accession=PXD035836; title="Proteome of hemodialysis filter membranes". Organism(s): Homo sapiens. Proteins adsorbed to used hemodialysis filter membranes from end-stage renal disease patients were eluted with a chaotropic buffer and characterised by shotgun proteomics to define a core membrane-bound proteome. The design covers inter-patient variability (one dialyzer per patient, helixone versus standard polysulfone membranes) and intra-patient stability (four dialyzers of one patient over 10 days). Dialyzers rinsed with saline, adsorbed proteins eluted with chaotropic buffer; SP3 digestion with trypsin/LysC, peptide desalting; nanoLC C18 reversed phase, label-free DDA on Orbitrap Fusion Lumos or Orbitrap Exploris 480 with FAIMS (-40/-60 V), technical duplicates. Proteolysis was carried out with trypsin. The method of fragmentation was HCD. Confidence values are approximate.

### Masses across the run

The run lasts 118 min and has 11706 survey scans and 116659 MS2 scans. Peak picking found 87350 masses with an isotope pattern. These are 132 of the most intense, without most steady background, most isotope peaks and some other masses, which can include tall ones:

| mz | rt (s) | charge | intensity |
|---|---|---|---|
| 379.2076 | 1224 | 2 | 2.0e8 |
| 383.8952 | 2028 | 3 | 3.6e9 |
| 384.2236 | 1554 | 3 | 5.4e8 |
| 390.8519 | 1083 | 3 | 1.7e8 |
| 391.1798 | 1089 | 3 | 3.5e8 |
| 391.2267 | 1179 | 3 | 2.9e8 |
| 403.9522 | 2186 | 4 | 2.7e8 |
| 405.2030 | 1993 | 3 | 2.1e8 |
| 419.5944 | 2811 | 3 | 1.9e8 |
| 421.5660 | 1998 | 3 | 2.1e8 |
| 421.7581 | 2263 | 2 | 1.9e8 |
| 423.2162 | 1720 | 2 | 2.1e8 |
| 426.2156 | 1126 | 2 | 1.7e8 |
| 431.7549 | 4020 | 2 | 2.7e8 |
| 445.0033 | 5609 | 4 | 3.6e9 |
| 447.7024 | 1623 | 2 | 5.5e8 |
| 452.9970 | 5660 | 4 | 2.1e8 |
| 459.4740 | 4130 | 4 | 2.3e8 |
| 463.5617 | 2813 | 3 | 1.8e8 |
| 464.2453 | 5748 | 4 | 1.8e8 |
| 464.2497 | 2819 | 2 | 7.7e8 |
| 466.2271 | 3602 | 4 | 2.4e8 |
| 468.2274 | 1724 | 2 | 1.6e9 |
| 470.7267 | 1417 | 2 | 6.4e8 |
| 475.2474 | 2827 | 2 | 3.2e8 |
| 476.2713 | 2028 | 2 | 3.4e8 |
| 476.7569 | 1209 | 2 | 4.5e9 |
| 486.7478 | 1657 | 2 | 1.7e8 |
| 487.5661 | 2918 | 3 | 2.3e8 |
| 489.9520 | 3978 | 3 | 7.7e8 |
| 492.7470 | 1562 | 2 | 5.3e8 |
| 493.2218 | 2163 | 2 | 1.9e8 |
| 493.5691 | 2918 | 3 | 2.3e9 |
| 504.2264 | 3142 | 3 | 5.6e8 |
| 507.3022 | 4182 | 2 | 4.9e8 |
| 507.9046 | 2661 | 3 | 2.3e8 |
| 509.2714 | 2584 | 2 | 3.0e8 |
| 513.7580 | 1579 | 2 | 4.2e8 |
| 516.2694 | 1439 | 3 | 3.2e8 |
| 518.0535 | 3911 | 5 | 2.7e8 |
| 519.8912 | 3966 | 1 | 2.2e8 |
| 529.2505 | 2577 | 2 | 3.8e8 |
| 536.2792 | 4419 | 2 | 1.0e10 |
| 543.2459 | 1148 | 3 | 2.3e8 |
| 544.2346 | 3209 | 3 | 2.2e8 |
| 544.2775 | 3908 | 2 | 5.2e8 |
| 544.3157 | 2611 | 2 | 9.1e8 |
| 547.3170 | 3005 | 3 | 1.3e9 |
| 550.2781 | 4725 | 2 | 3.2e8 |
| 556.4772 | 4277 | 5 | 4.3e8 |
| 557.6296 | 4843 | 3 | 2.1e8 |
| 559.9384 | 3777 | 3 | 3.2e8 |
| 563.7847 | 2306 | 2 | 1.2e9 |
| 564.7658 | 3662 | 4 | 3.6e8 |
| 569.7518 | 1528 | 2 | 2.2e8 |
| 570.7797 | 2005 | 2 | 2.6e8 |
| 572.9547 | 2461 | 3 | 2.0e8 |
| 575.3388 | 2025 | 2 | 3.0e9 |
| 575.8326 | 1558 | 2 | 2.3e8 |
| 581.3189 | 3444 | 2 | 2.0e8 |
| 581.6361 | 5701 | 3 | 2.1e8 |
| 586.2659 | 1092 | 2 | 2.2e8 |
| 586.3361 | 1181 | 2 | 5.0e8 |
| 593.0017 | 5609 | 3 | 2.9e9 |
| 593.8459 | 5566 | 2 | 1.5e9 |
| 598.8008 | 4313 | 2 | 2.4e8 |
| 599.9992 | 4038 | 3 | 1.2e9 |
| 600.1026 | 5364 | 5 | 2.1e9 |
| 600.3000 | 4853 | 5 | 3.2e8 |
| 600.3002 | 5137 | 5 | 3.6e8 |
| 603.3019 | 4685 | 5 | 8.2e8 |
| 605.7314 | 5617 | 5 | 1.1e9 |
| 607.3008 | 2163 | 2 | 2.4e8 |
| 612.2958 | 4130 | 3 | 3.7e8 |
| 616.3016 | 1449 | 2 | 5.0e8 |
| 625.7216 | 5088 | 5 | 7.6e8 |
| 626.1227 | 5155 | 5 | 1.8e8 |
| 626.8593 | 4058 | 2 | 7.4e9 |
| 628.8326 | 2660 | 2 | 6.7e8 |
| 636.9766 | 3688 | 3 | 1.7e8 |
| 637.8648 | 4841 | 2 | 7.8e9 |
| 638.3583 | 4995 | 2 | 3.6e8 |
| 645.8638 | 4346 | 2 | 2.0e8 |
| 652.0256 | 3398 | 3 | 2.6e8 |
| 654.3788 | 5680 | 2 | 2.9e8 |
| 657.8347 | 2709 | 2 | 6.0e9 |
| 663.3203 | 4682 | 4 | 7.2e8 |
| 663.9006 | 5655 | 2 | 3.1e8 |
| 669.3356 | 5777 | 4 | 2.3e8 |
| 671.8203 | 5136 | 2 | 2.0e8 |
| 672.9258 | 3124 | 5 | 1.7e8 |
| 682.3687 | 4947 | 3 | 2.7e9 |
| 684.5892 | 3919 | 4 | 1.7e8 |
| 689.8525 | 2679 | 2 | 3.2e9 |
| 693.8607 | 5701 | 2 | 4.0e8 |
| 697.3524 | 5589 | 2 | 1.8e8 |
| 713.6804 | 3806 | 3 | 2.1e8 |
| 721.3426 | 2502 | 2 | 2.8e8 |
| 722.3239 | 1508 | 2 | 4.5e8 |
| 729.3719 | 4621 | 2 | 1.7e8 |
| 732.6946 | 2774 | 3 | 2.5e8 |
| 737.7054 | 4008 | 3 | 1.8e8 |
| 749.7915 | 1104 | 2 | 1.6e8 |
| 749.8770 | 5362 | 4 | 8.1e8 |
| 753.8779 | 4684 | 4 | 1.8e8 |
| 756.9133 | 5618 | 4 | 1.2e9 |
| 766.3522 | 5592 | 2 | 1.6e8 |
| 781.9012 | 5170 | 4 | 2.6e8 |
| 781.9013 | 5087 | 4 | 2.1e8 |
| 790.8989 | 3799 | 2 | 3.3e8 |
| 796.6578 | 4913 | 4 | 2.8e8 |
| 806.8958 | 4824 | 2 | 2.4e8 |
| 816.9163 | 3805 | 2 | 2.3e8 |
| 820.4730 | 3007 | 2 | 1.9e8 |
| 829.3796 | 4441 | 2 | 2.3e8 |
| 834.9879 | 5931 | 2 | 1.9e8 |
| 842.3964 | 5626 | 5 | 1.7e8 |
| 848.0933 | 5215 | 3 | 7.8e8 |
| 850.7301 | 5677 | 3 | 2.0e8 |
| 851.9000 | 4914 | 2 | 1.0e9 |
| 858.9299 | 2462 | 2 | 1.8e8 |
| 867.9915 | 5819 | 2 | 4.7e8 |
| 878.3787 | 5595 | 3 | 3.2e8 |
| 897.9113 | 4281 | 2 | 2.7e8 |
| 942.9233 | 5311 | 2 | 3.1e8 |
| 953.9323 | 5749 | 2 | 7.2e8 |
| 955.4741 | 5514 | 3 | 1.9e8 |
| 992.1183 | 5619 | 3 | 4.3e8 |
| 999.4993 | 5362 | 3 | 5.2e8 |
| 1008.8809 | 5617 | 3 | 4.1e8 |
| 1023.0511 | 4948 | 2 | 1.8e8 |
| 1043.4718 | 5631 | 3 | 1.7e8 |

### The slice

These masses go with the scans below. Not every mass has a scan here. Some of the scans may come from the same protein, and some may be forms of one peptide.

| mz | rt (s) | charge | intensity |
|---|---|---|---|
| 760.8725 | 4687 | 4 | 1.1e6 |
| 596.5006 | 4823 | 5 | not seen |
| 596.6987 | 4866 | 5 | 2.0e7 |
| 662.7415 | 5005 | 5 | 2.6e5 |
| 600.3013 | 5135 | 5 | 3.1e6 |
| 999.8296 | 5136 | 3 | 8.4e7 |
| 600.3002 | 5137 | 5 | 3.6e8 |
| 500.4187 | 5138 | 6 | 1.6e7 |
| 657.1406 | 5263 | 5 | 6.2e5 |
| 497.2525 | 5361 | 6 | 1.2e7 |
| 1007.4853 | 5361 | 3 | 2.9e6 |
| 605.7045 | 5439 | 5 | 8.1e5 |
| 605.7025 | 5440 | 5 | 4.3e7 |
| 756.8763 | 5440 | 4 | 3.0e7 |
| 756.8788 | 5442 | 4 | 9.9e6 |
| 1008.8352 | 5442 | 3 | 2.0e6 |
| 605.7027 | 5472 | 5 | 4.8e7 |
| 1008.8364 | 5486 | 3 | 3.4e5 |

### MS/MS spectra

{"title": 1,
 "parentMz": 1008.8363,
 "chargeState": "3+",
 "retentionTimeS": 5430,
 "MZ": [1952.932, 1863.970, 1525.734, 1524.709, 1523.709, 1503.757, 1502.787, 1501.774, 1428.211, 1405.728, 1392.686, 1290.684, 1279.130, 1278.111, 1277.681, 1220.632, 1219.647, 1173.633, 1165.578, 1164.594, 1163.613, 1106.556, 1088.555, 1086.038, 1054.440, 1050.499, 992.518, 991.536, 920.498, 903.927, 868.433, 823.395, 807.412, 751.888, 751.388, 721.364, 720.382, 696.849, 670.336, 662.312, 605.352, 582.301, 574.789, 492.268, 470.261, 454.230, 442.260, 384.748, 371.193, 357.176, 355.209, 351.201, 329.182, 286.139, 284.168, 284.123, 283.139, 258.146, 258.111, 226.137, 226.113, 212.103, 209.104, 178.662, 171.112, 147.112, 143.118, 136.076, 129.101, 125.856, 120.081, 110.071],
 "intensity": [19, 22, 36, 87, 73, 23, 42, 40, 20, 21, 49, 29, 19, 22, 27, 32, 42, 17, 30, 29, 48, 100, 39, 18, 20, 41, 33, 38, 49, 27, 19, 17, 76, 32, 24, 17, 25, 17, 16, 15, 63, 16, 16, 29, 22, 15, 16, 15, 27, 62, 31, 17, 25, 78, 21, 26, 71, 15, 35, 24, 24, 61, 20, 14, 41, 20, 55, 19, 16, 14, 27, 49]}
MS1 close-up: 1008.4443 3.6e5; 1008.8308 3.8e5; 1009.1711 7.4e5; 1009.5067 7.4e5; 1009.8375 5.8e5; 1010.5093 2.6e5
Likeliest peptide: VADALTNAVAHVDDMPNALS[Formyl]ALSDLHAHK - 90%
Protein: Hemoglobin subunit alpha (HBA1, P69905) (or a close relative)
Fragment matches:
immonium H	110.07
y1-H2O	129.10
a2	143.12
y1	147.11
b2	171.11
internal AH	209.10
internal PN	212.10
a3	258.15
internal PNA	283.14
y2	284.17
b3	286.14
a4	329.18
y3	355.21
b4	357.18
internal ADAL	371.19
b5	470.26
y4	492.27
y5	605.35
b14++	696.85
y6	720.38
y14++	751.39
y14++ isotope	751.89
y7	807.41
y8	920.50
y9	991.54
y10-H2O	1088.56
y10	1106.56
y11	1219.65
y24++	1278.11
y12	1290.68
b14	1392.69
y14	1501.77
y14 isotope	1502.79
b15	1523.71
b15 isotope	1524.71

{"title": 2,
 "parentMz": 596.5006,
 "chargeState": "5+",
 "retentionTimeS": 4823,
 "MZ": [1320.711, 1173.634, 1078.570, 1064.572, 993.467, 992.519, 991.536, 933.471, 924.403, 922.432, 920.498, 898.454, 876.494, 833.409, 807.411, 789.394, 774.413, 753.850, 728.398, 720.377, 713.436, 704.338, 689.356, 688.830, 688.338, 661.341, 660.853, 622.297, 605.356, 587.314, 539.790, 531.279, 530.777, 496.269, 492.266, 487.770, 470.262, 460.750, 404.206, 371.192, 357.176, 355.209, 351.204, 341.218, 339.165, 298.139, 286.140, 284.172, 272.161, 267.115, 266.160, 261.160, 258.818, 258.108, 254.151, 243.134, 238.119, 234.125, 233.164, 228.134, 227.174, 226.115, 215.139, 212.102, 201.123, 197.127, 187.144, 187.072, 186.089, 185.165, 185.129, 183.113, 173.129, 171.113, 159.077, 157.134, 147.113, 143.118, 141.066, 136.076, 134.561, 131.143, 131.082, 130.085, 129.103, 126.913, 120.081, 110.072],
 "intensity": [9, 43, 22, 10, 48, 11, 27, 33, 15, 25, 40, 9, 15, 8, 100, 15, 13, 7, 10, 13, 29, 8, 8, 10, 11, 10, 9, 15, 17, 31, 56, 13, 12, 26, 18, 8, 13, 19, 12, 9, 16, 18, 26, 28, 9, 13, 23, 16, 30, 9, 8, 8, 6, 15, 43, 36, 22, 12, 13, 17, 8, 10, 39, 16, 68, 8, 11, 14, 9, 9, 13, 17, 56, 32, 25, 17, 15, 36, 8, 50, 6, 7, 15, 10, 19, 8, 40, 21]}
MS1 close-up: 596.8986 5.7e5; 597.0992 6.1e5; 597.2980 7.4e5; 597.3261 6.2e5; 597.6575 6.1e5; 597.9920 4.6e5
Likeliest peptide: not identified

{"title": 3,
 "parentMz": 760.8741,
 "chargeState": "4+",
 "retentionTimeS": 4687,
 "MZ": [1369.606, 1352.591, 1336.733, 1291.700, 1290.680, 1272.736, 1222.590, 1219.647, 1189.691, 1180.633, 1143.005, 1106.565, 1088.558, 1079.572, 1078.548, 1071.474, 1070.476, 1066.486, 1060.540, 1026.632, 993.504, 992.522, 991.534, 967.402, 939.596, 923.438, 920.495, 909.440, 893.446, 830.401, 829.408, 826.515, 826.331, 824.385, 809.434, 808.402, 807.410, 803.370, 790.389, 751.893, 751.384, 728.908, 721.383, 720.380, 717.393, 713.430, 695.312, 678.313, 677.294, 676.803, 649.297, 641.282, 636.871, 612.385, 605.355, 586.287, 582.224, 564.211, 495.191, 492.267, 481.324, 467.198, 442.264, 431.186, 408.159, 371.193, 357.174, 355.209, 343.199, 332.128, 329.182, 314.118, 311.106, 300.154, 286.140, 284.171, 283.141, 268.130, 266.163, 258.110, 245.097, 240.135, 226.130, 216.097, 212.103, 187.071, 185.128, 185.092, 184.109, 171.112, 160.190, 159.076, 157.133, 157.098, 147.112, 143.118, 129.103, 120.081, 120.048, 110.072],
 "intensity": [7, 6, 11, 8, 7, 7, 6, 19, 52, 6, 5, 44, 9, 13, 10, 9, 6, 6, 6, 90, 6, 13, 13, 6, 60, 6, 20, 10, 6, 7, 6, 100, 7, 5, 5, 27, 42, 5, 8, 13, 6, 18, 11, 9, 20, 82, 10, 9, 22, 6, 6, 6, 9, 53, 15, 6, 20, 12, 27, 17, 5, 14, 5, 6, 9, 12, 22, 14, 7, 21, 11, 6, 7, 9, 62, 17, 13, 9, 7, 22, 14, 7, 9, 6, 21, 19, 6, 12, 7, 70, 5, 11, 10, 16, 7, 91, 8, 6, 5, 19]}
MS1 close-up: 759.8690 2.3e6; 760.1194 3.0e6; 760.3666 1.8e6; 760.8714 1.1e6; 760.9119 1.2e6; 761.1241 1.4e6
Relative to scan 1, the neutral mass is about 15.98 Da heavier. Shared peaks include scan 1's y6, y7, y8, y9, y10, y11, y12 and y14++.
Likeliest peptide: VADALTNAVAHVDDM[Oxidation]PNALS[Formyl]ALSDLHAHK - 80%; alternatively VADALTNAVAH[Oxidation]VDDMPNALS[Formyl]ALSDLHAHK - 5%
The peaks do not settle the modification site.
Protein: Hemoglobin subunit alpha (HBA1, P69905) (or a close relative)
Fragment matches for the first candidate:
immonium H	110.07
y1-H2O	129.10
a2	143.12
y1	147.11
b2	171.11
internal ADA	258.11
y2-H2O	266.16
b3-H2O	268.13
internal PNA	283.14
y2	284.17
b3	286.14
internal DAL	300.15
a4	329.18
y3	355.21
b4	357.17
internal ADAL	371.19
y4	492.27
y5	605.36
y6	720.38
y14++	751.38
y7-NH3	790.39
y7	807.41
y8	920.50
y9	991.53
y10-H2O	1088.56
y10	1106.57
y11	1219.65
y12	1290.68

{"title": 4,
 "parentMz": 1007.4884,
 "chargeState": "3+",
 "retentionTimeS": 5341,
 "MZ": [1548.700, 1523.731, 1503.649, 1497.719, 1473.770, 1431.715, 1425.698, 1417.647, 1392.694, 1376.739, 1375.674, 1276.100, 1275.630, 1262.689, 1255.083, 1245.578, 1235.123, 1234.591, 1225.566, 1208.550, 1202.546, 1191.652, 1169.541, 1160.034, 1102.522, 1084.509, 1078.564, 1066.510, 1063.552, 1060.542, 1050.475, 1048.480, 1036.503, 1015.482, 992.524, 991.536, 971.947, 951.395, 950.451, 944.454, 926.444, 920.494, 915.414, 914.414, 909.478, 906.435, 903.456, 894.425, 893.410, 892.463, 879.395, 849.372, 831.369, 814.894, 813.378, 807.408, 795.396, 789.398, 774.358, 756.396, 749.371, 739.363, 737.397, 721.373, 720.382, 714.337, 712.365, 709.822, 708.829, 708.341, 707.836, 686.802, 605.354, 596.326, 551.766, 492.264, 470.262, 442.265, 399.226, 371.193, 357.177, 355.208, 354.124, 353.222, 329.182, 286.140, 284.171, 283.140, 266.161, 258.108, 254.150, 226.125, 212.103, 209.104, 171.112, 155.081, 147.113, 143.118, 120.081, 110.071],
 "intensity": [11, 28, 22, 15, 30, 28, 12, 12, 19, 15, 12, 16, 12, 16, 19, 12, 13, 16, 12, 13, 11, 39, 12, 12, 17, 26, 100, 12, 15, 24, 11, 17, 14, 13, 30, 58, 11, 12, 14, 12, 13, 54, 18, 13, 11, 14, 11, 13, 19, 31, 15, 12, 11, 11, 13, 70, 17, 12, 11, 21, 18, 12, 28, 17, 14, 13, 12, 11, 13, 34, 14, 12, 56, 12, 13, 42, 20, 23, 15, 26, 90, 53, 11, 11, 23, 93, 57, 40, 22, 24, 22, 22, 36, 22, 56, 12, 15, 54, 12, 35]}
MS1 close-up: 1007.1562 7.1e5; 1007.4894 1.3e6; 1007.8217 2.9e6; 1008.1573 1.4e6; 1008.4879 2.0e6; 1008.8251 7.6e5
Likeliest peptide: not identified

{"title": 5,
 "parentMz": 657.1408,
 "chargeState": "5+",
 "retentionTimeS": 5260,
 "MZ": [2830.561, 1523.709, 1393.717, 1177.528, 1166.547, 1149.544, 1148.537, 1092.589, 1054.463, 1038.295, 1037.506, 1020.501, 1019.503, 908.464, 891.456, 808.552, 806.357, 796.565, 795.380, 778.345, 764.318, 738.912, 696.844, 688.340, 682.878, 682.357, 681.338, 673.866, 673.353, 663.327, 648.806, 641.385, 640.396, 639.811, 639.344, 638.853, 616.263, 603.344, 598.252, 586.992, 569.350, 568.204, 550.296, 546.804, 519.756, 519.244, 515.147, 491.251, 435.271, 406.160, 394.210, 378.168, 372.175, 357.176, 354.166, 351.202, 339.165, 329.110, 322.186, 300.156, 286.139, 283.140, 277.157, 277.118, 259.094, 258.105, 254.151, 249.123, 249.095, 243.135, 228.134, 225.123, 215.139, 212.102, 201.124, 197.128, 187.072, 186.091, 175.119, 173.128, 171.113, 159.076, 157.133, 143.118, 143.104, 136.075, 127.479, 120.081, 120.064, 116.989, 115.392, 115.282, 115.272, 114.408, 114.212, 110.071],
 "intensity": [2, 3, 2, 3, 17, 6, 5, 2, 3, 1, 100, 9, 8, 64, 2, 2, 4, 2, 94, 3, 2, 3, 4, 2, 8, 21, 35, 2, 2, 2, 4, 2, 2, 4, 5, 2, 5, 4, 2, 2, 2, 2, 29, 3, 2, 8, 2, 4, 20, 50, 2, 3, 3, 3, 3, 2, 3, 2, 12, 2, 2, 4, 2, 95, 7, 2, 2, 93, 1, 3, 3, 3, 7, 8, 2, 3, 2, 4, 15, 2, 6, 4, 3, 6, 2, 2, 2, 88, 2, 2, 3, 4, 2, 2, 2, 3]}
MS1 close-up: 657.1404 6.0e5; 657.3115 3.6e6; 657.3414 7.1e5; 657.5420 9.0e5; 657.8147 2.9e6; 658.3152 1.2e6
Likeliest peptide: VADALTNAVAHVDDMPNALSALSDLHAH[Oxidation]KLR - 35%
Protein: Hemoglobin subunit alpha (HBA1, P69905) (or a close relative), if the peptide is right
Fragment matches:
immonium H	110.07
a2	143.12
b2	171.11
y1	175.12
b3	286.14
b4-H2O	339.17
b4	357.18
y9++	546.80
y4	569.35
y16+++	586.99
y10++	603.34
y11++	638.85
y5	640.40
y12-NH3++	673.87
b14-NH3++	688.34
b14++	696.84
y13++	738.91
y9	1092.59
b15	1523.71

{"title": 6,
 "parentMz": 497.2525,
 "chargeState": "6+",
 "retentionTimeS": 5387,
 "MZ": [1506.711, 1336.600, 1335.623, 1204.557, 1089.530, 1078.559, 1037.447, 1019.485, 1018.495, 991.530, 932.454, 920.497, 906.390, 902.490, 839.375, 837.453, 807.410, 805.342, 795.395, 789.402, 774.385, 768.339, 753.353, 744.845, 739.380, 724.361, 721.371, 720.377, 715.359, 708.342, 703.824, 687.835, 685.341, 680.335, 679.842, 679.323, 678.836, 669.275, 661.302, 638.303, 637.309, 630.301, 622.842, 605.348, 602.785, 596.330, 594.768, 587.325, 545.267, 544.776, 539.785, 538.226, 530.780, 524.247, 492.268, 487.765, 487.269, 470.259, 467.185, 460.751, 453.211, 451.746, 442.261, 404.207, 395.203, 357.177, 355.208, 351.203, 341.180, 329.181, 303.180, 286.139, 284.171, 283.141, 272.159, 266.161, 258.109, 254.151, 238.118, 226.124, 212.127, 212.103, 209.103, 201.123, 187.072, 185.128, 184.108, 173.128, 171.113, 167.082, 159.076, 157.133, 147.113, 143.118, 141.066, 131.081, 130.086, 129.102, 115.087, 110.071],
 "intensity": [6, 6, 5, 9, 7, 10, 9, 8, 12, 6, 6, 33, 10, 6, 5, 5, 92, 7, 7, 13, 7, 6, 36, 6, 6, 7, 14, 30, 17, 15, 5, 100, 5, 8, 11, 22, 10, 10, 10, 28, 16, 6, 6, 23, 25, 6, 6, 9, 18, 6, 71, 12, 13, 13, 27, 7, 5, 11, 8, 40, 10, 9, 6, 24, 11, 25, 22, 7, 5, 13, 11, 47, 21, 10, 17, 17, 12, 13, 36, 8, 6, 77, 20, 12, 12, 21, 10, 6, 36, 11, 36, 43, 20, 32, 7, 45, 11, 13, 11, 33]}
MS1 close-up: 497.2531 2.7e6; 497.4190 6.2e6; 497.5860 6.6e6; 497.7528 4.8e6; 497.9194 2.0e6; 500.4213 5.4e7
Likeliest peptide: VADALT[Dehydrated]NAVAHVDDMPNALSALSDLHAHK - 35%; alternatively VADALTNAVAHVD[Dehydrated]DMPNALSALSDLHAHK - 25%; alternatively VADALTNAVAHVDD[Dehydrated]MPNALSALSDLHAHK - 25%
The peaks do not settle the modification site.
Protein: Hemoglobin subunit alpha (HBA1, P69905) (or a close relative), if the peptide is right
Fragment matches for the first candidate:
immonium H	110.07
y1-H2O	129.10
y1-NH3	130.09
internal SA-CO	131.08
internal SA-H2O	141.07
a2	143.12
y1	147.11
internal AL-CO	157.13
internal SA	159.08
b2	171.11
internal LS-CO	173.13
internal PN-CO	184.11
internal AL	185.13
internal AD	187.07
internal LS	201.12
internal AH	209.10
internal PN	212.10
internal ALS-H2O	254.15
internal ADA	258.11
y2-H2O	266.16
internal ALS	272.16
internal PNA	283.14
y2	284.17
b3	286.14
y5++	303.18
a4	329.18
y3	355.21
b4	357.18
y7-H2O++	395.20
y7++	404.21
y8-H2O++	451.75
internal SDLH	453.21
y8++	460.75
internal HVDD	467.19
b5	470.26
y9-H2O++	487.27
y4	492.27
y10-H2O++	530.78
y10++	539.79
y11-H2O++	587.33
y11++	596.33
y5	605.35
y12-H2O++	622.84
b14-H2O++	678.84
b14-NH3++	679.32
b14++	687.84
y6	720.38
b15-NH3++	744.85
b15++	753.35
y7-H2O	789.40
y7	807.41
b9	837.45
y8-H2O	902.49
y8	920.50
y9	991.53
y10	1078.56

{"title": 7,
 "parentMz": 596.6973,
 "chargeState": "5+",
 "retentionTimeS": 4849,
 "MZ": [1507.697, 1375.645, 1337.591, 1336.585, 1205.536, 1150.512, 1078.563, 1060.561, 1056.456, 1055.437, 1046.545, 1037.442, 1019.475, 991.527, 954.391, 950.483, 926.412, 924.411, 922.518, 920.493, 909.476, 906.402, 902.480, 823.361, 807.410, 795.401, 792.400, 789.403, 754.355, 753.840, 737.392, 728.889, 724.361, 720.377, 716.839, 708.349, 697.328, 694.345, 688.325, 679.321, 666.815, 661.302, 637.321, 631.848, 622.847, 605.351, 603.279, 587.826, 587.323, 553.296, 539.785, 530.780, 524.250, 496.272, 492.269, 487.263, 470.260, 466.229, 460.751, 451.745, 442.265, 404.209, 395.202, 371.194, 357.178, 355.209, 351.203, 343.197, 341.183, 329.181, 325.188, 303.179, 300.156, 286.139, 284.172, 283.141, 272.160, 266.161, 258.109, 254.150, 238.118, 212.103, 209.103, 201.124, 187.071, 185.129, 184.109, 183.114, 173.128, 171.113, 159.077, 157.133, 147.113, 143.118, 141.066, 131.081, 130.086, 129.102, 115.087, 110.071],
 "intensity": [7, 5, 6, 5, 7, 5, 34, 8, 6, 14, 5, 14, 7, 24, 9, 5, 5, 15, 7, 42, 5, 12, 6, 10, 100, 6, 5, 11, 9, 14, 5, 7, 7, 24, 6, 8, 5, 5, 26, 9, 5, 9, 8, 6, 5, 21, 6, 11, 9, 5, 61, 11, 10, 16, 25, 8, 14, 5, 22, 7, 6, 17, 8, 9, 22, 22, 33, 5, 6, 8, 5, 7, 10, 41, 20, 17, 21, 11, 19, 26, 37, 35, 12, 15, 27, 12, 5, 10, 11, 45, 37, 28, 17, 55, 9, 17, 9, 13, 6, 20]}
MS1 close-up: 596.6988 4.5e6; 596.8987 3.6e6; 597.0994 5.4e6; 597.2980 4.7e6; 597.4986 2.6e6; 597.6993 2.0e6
Relative to scan 1, the neutral mass is about 45.04 Da lighter. Recurring here: scan 1's y2, y3, y4, y5, y6, y7, y8 and y9.
Likeliest peptide: VADALTN[Ammonia-loss]AVAHVDDMPNALSALSDLHAHK - 65%
Protein: Hemoglobin subunit alpha (HBA1, P69905) (or a close relative), if the peptide is right
Fragment matches:
immonium H	110.07
y1-H2O	129.10
y1-NH3	130.09
internal SA-CO	131.08
internal SA-H2O	141.07
a2	143.12
y1	147.11
internal AL-CO	157.13
internal SA	159.08
b2	171.11
internal LS-CO	173.13
internal LS-H2O	183.11
internal PN-CO	184.11
internal AL	185.13
internal AD	187.07
internal LS	201.12
internal AH	209.10
internal PN	212.10
internal ALS-H2O	254.15
internal ADA	258.11
y2-H2O	266.16
internal ALS	272.16
internal PNA	283.14
y2	284.17
b3	286.14
internal DAL	300.16
y5++	303.18
a4	329.18
internal ALSA	343.20
y3	355.21
b4	357.18
internal ADAL	371.19
y7-H2O++	395.20
y7++	404.21
a5	442.27
y8-H2O++	451.75
y8++	460.75
b5	470.26
y9-H2O++	487.26
y4	492.27
y9++	496.27
y10-H2O++	530.78
y10++	539.79
b6-H2O	553.30
y11-H2O++	587.32
y11-H2O++ isotope	587.83
y5	605.35
y12-H2O++	622.85
y12++	631.85
b14-H2O++	679.32
b14++	688.33
y6	720.38
y14-NH3++	728.89
y14++	737.39
b15++	753.84
y7-H2O	789.40
y7	807.41
y8-H2O	902.48
b10	909.48
y8	920.49
y9	991.53
y10-H2O	1060.56
y10	1078.56
b14	1375.65

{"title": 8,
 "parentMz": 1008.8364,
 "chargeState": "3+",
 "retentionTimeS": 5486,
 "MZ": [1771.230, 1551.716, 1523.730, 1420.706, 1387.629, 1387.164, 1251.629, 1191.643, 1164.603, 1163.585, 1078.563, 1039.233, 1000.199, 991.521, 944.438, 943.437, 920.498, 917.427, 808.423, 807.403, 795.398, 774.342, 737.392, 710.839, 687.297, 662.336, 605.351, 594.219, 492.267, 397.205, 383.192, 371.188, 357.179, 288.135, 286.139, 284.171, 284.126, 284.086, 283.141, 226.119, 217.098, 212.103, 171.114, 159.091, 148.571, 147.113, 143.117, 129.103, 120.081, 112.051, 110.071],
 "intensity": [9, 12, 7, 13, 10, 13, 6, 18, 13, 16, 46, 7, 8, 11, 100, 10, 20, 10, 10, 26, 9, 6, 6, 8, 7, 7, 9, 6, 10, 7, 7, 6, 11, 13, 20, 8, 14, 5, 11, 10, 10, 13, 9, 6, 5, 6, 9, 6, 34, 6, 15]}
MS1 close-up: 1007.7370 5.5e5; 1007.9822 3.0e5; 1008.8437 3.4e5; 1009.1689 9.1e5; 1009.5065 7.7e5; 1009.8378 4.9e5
Same precursor as scan 1. A modification may sit on another residue here, which would move the fragments between the two sites. The peaks in common include that scan's b4, y1, y2, y4, y5, y7, y8 and y9.
Likeliest peptide: VADALT[Formyl]NAVAHVDDMPNALSALSDLHAHK - 75%
Protein: Hemoglobin subunit alpha (HBA1, P69905) (or a close relative), if the peptide is right
Fragment matches:
immonium H	110.07
y1-H2O	129.10
a2	143.12
y1	147.11
b2	171.11
internal PNA	283.14
y2	284.17
b3	286.14
b4	357.18
y4	492.27
y5	605.35
b14++	710.84
y14++	737.39
y7	807.40
b18++	917.43
y8	920.50
y9	991.52
y10	1078.56
y11	1191.64
b15	1551.72

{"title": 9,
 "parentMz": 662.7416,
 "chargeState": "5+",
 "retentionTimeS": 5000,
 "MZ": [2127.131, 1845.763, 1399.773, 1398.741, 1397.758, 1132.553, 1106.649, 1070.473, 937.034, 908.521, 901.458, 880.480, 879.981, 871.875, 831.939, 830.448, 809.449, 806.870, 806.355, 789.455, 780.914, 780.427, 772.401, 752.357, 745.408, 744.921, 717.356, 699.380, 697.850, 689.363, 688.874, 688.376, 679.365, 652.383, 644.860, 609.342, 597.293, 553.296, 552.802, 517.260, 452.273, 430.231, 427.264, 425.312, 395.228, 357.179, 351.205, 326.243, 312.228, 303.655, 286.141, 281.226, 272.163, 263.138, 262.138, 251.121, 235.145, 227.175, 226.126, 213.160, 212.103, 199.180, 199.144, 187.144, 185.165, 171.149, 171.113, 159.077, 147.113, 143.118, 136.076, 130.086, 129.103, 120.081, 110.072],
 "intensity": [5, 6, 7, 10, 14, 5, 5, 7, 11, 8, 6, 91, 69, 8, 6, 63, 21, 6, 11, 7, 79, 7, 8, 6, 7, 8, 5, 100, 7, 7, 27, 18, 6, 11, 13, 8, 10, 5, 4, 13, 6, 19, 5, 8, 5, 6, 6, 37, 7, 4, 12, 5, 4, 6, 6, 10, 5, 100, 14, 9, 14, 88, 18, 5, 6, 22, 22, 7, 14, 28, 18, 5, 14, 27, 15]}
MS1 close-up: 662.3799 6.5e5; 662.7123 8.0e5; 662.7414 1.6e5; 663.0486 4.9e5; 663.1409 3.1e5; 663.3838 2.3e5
Likeliest peptide: VADALTNAVAHVDDM[Oxidation]PNALSALSDLHAHK[Formyl]LR - 30%
Protein: Hemoglobin subunit alpha (HBA1, P69905) (or a close relative), if the peptide is right
Fragment matches:
immonium H	110.07
a2	143.12
b2	171.11
b3	286.14
b4	357.18
y6++	395.23
y3-NH3	427.26
y9++	552.80
b6-H2O	553.30
y10++	609.34
y11++	644.86
y5	652.38
y12-H2O++	679.37
y12++	688.38
y12++ isotope	688.87
y13++	744.92
y14++	780.43
y6	789.46

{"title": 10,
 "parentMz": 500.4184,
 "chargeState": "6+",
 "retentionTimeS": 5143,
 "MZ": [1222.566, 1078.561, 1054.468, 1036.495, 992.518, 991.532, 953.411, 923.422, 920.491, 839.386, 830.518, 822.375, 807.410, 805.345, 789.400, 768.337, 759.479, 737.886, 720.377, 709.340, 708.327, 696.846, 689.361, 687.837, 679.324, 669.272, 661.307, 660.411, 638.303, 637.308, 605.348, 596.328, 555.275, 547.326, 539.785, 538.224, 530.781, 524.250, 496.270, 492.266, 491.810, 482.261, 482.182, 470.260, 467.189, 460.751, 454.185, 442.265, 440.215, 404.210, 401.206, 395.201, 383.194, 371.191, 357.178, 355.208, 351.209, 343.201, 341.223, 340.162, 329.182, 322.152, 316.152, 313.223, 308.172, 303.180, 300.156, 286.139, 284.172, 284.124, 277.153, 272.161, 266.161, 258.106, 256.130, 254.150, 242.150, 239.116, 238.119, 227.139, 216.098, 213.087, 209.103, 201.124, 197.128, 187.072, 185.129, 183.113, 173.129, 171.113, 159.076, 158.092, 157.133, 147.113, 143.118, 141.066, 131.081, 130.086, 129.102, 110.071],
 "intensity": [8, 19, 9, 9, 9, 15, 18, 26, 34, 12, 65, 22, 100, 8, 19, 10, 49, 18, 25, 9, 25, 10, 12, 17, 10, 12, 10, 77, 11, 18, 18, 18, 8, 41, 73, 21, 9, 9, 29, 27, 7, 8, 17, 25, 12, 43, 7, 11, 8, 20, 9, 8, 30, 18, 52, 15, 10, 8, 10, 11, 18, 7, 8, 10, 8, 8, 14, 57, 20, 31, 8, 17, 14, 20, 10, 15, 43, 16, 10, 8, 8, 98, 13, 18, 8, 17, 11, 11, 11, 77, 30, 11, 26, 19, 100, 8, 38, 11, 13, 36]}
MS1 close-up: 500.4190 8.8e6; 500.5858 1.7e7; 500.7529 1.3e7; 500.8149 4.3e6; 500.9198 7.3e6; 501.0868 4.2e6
Compared with scan 1, this peptide measures about 27.02 Da lighter. Recurring here: that scan's y2, y3, y4, y5, y6, y7, y8 and y9. Moved by the same mass, divided by the ion's charge: that scan's y14++ to 737.89.
Likeliest peptide: VADALTNAVAHVDDMPN[Deamidated]ALSALSDLHAHK - 95%
Protein: Hemoglobin subunit alpha (HBA1, P69905) (or a close relative)
Fragment matches:
immonium H	110.07
y1-H2O	129.10
y1-NH3	130.09
internal SA-CO	131.08
internal SA-H2O	141.07
a2	143.12
y1	147.11
internal AL-CO	157.13
internal SA	159.08
b2	171.11
internal LS-CO	173.13
internal LS-H2O	183.11
internal AL	185.13
internal AD	187.07
internal LS	201.12
internal AH	209.10
internal PN[Deamidated]	213.09
internal TN	216.10
internal AVA	242.15
internal ALS-H2O	254.15
internal ADA	258.11
y2-H2O	266.16
internal ALS	272.16
internal PN[Deamidated]A	284.12
y2	284.17
b3	286.14
internal DAL	300.16
y5++	303.18
internal VAH	308.17
internal LSD	316.15
a4	329.18
y3	355.21
b4	357.18
internal ADAL	371.19
y7-H2O++	395.20
internal DALT	401.21
y7++	404.21
a5	442.27
y8++	460.75
internal HVDD	467.19
b5	470.26
y4	492.27
y9++	496.27
y10-H2O++	530.78
y10++	539.79
internal PN[Deamidated]ALSA	555.28
y11++	596.33
y5	605.35
b14-H2O++	687.84
y13++	689.36
b14++	696.85
y6	720.38
y14++	737.89
y7-H2O	789.40
y7	807.41
y8	920.49
y9	991.53
y19++	1036.50
y10	1078.56

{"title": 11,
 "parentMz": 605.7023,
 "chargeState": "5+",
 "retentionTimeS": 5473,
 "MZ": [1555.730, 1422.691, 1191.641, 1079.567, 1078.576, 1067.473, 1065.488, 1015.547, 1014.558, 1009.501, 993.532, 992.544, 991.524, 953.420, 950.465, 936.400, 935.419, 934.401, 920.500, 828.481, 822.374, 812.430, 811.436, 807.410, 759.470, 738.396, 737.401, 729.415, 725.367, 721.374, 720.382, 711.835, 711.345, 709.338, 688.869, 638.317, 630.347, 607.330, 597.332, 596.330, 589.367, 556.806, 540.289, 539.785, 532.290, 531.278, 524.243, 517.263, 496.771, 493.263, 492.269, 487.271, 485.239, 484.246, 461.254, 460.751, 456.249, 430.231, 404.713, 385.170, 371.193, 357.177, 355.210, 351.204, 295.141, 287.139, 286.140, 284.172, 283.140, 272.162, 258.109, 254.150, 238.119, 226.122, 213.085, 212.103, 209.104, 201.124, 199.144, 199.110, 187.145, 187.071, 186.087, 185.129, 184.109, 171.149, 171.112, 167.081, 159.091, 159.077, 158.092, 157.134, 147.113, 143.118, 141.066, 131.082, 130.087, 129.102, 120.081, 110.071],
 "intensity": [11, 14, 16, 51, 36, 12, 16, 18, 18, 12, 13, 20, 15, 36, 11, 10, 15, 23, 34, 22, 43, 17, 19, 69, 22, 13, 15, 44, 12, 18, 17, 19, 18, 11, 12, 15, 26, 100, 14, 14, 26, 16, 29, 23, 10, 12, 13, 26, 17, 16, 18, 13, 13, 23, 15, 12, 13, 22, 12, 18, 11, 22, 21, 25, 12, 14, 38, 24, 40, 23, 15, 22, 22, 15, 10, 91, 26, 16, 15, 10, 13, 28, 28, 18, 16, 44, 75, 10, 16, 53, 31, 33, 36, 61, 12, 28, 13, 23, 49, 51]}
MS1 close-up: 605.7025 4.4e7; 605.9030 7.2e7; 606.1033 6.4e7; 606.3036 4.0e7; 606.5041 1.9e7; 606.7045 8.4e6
The same neutral mass as scan 1, in a different charge state. A modification may sit on another residue here, which would move the fragments between the two sites. Shared peaks include scan 1's y1, y2, y3, y4, y6, y7, y8 and y9.
Likeliest peptide: VADALT[Formyl]NAVAHVDDMPNALSALSDLHAHK - 70%
Protein: Hemoglobin subunit alpha (HBA1, P69905) (or a close relative), if the peptide is right
Fragment matches:
immonium H	110.07
y1-H2O	129.10
y1-NH3	130.09
a2	143.12
y1	147.11
b2	171.11
internal ALS-H2O	254.15
internal ADA	258.11
internal ALS	272.16
internal PNA	283.14
y2	284.17
b3	286.14
y3	355.21
b4	357.18
internal ADAL	371.19
y8++	460.75
y9-H2O++	487.27
y4	492.27
y10-NH3++	531.28
y10++	539.79
y10++ isotope	540.29
y11++	596.33
y13++	688.87
y6	720.38
y14++	737.40
y7	807.41
y8	920.50
y9	991.52
y10	1078.58
y11	1191.64

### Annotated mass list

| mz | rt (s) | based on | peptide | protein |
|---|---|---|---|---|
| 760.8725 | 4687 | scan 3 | VADALTNAVAHVDDM[Oxidation]PNALS[Formyl]ALSDLHAHK (site uncertain) | HBA1 (or a close relative) |
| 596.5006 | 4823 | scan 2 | unlabelled | - |
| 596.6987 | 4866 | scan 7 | VADALTN[Ammonia-loss]AVAHVDDMPNALSALSDLHAHK (uncertain) | HBA1 (or a close relative), if the peptide is right |
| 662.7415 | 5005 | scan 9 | VADALTNAVAHVDDM[Oxidation]PNALSALSDLHAHK[Formyl]LR (only a guess) | HBA1 (or a close relative), if the peptide is right |
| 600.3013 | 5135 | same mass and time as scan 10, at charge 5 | VADALTNAVAHVDDMPN[Deamidated]ALSALSDLHAHK | HBA1 (or a close relative) |
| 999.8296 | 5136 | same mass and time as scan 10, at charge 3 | VADALTNAVAHVDDMPN[Deamidated]ALSALSDLHAHK | HBA1 (or a close relative) |
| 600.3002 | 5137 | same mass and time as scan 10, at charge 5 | VADALTNAVAHVDDMPN[Deamidated]ALSALSDLHAHK | HBA1 (or a close relative) |
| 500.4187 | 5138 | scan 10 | VADALTNAVAHVDDMPN[Deamidated]ALSALSDLHAHK | HBA1 (or a close relative) |
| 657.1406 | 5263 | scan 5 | VADALTNAVAHVDDMPNALSALSDLHAH[Oxidation]KLR (only a guess) | HBA1 (or a close relative), if the peptide is right |
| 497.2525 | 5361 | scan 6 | VADALT[Dehydrated]NAVAHVDDMPNALSALSDLHAHK (only a guess) | HBA1 (or a close relative), if the peptide is right |
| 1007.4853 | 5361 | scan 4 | unlabelled | - |
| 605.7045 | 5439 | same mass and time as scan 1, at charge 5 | VADALTNAVAHVDDMPNALS[Formyl]ALSDLHAHK | HBA1 (or a close relative) |
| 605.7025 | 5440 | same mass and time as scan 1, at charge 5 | VADALTNAVAHVDDMPNALS[Formyl]ALSDLHAHK | HBA1 (or a close relative) |
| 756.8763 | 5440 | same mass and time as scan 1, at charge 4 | VADALTNAVAHVDDMPNALS[Formyl]ALSDLHAHK | HBA1 (or a close relative) |
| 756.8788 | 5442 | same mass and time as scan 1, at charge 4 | VADALTNAVAHVDDMPNALS[Formyl]ALSDLHAHK | HBA1 (or a close relative) |
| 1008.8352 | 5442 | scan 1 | VADALTNAVAHVDDMPNALS[Formyl]ALSDLHAHK | HBA1 (or a close relative) |
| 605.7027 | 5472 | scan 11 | VADALT[Formyl]NAVAHVDDMPNALSALSDLHAHK (uncertain) | HBA1 (or a close relative), if the peptide is right |
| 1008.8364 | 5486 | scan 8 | VADALT[Formyl]NAVAHVDDMPNALSALSDLHAHK (uncertain) | HBA1 (or a close relative), if the peptide is right |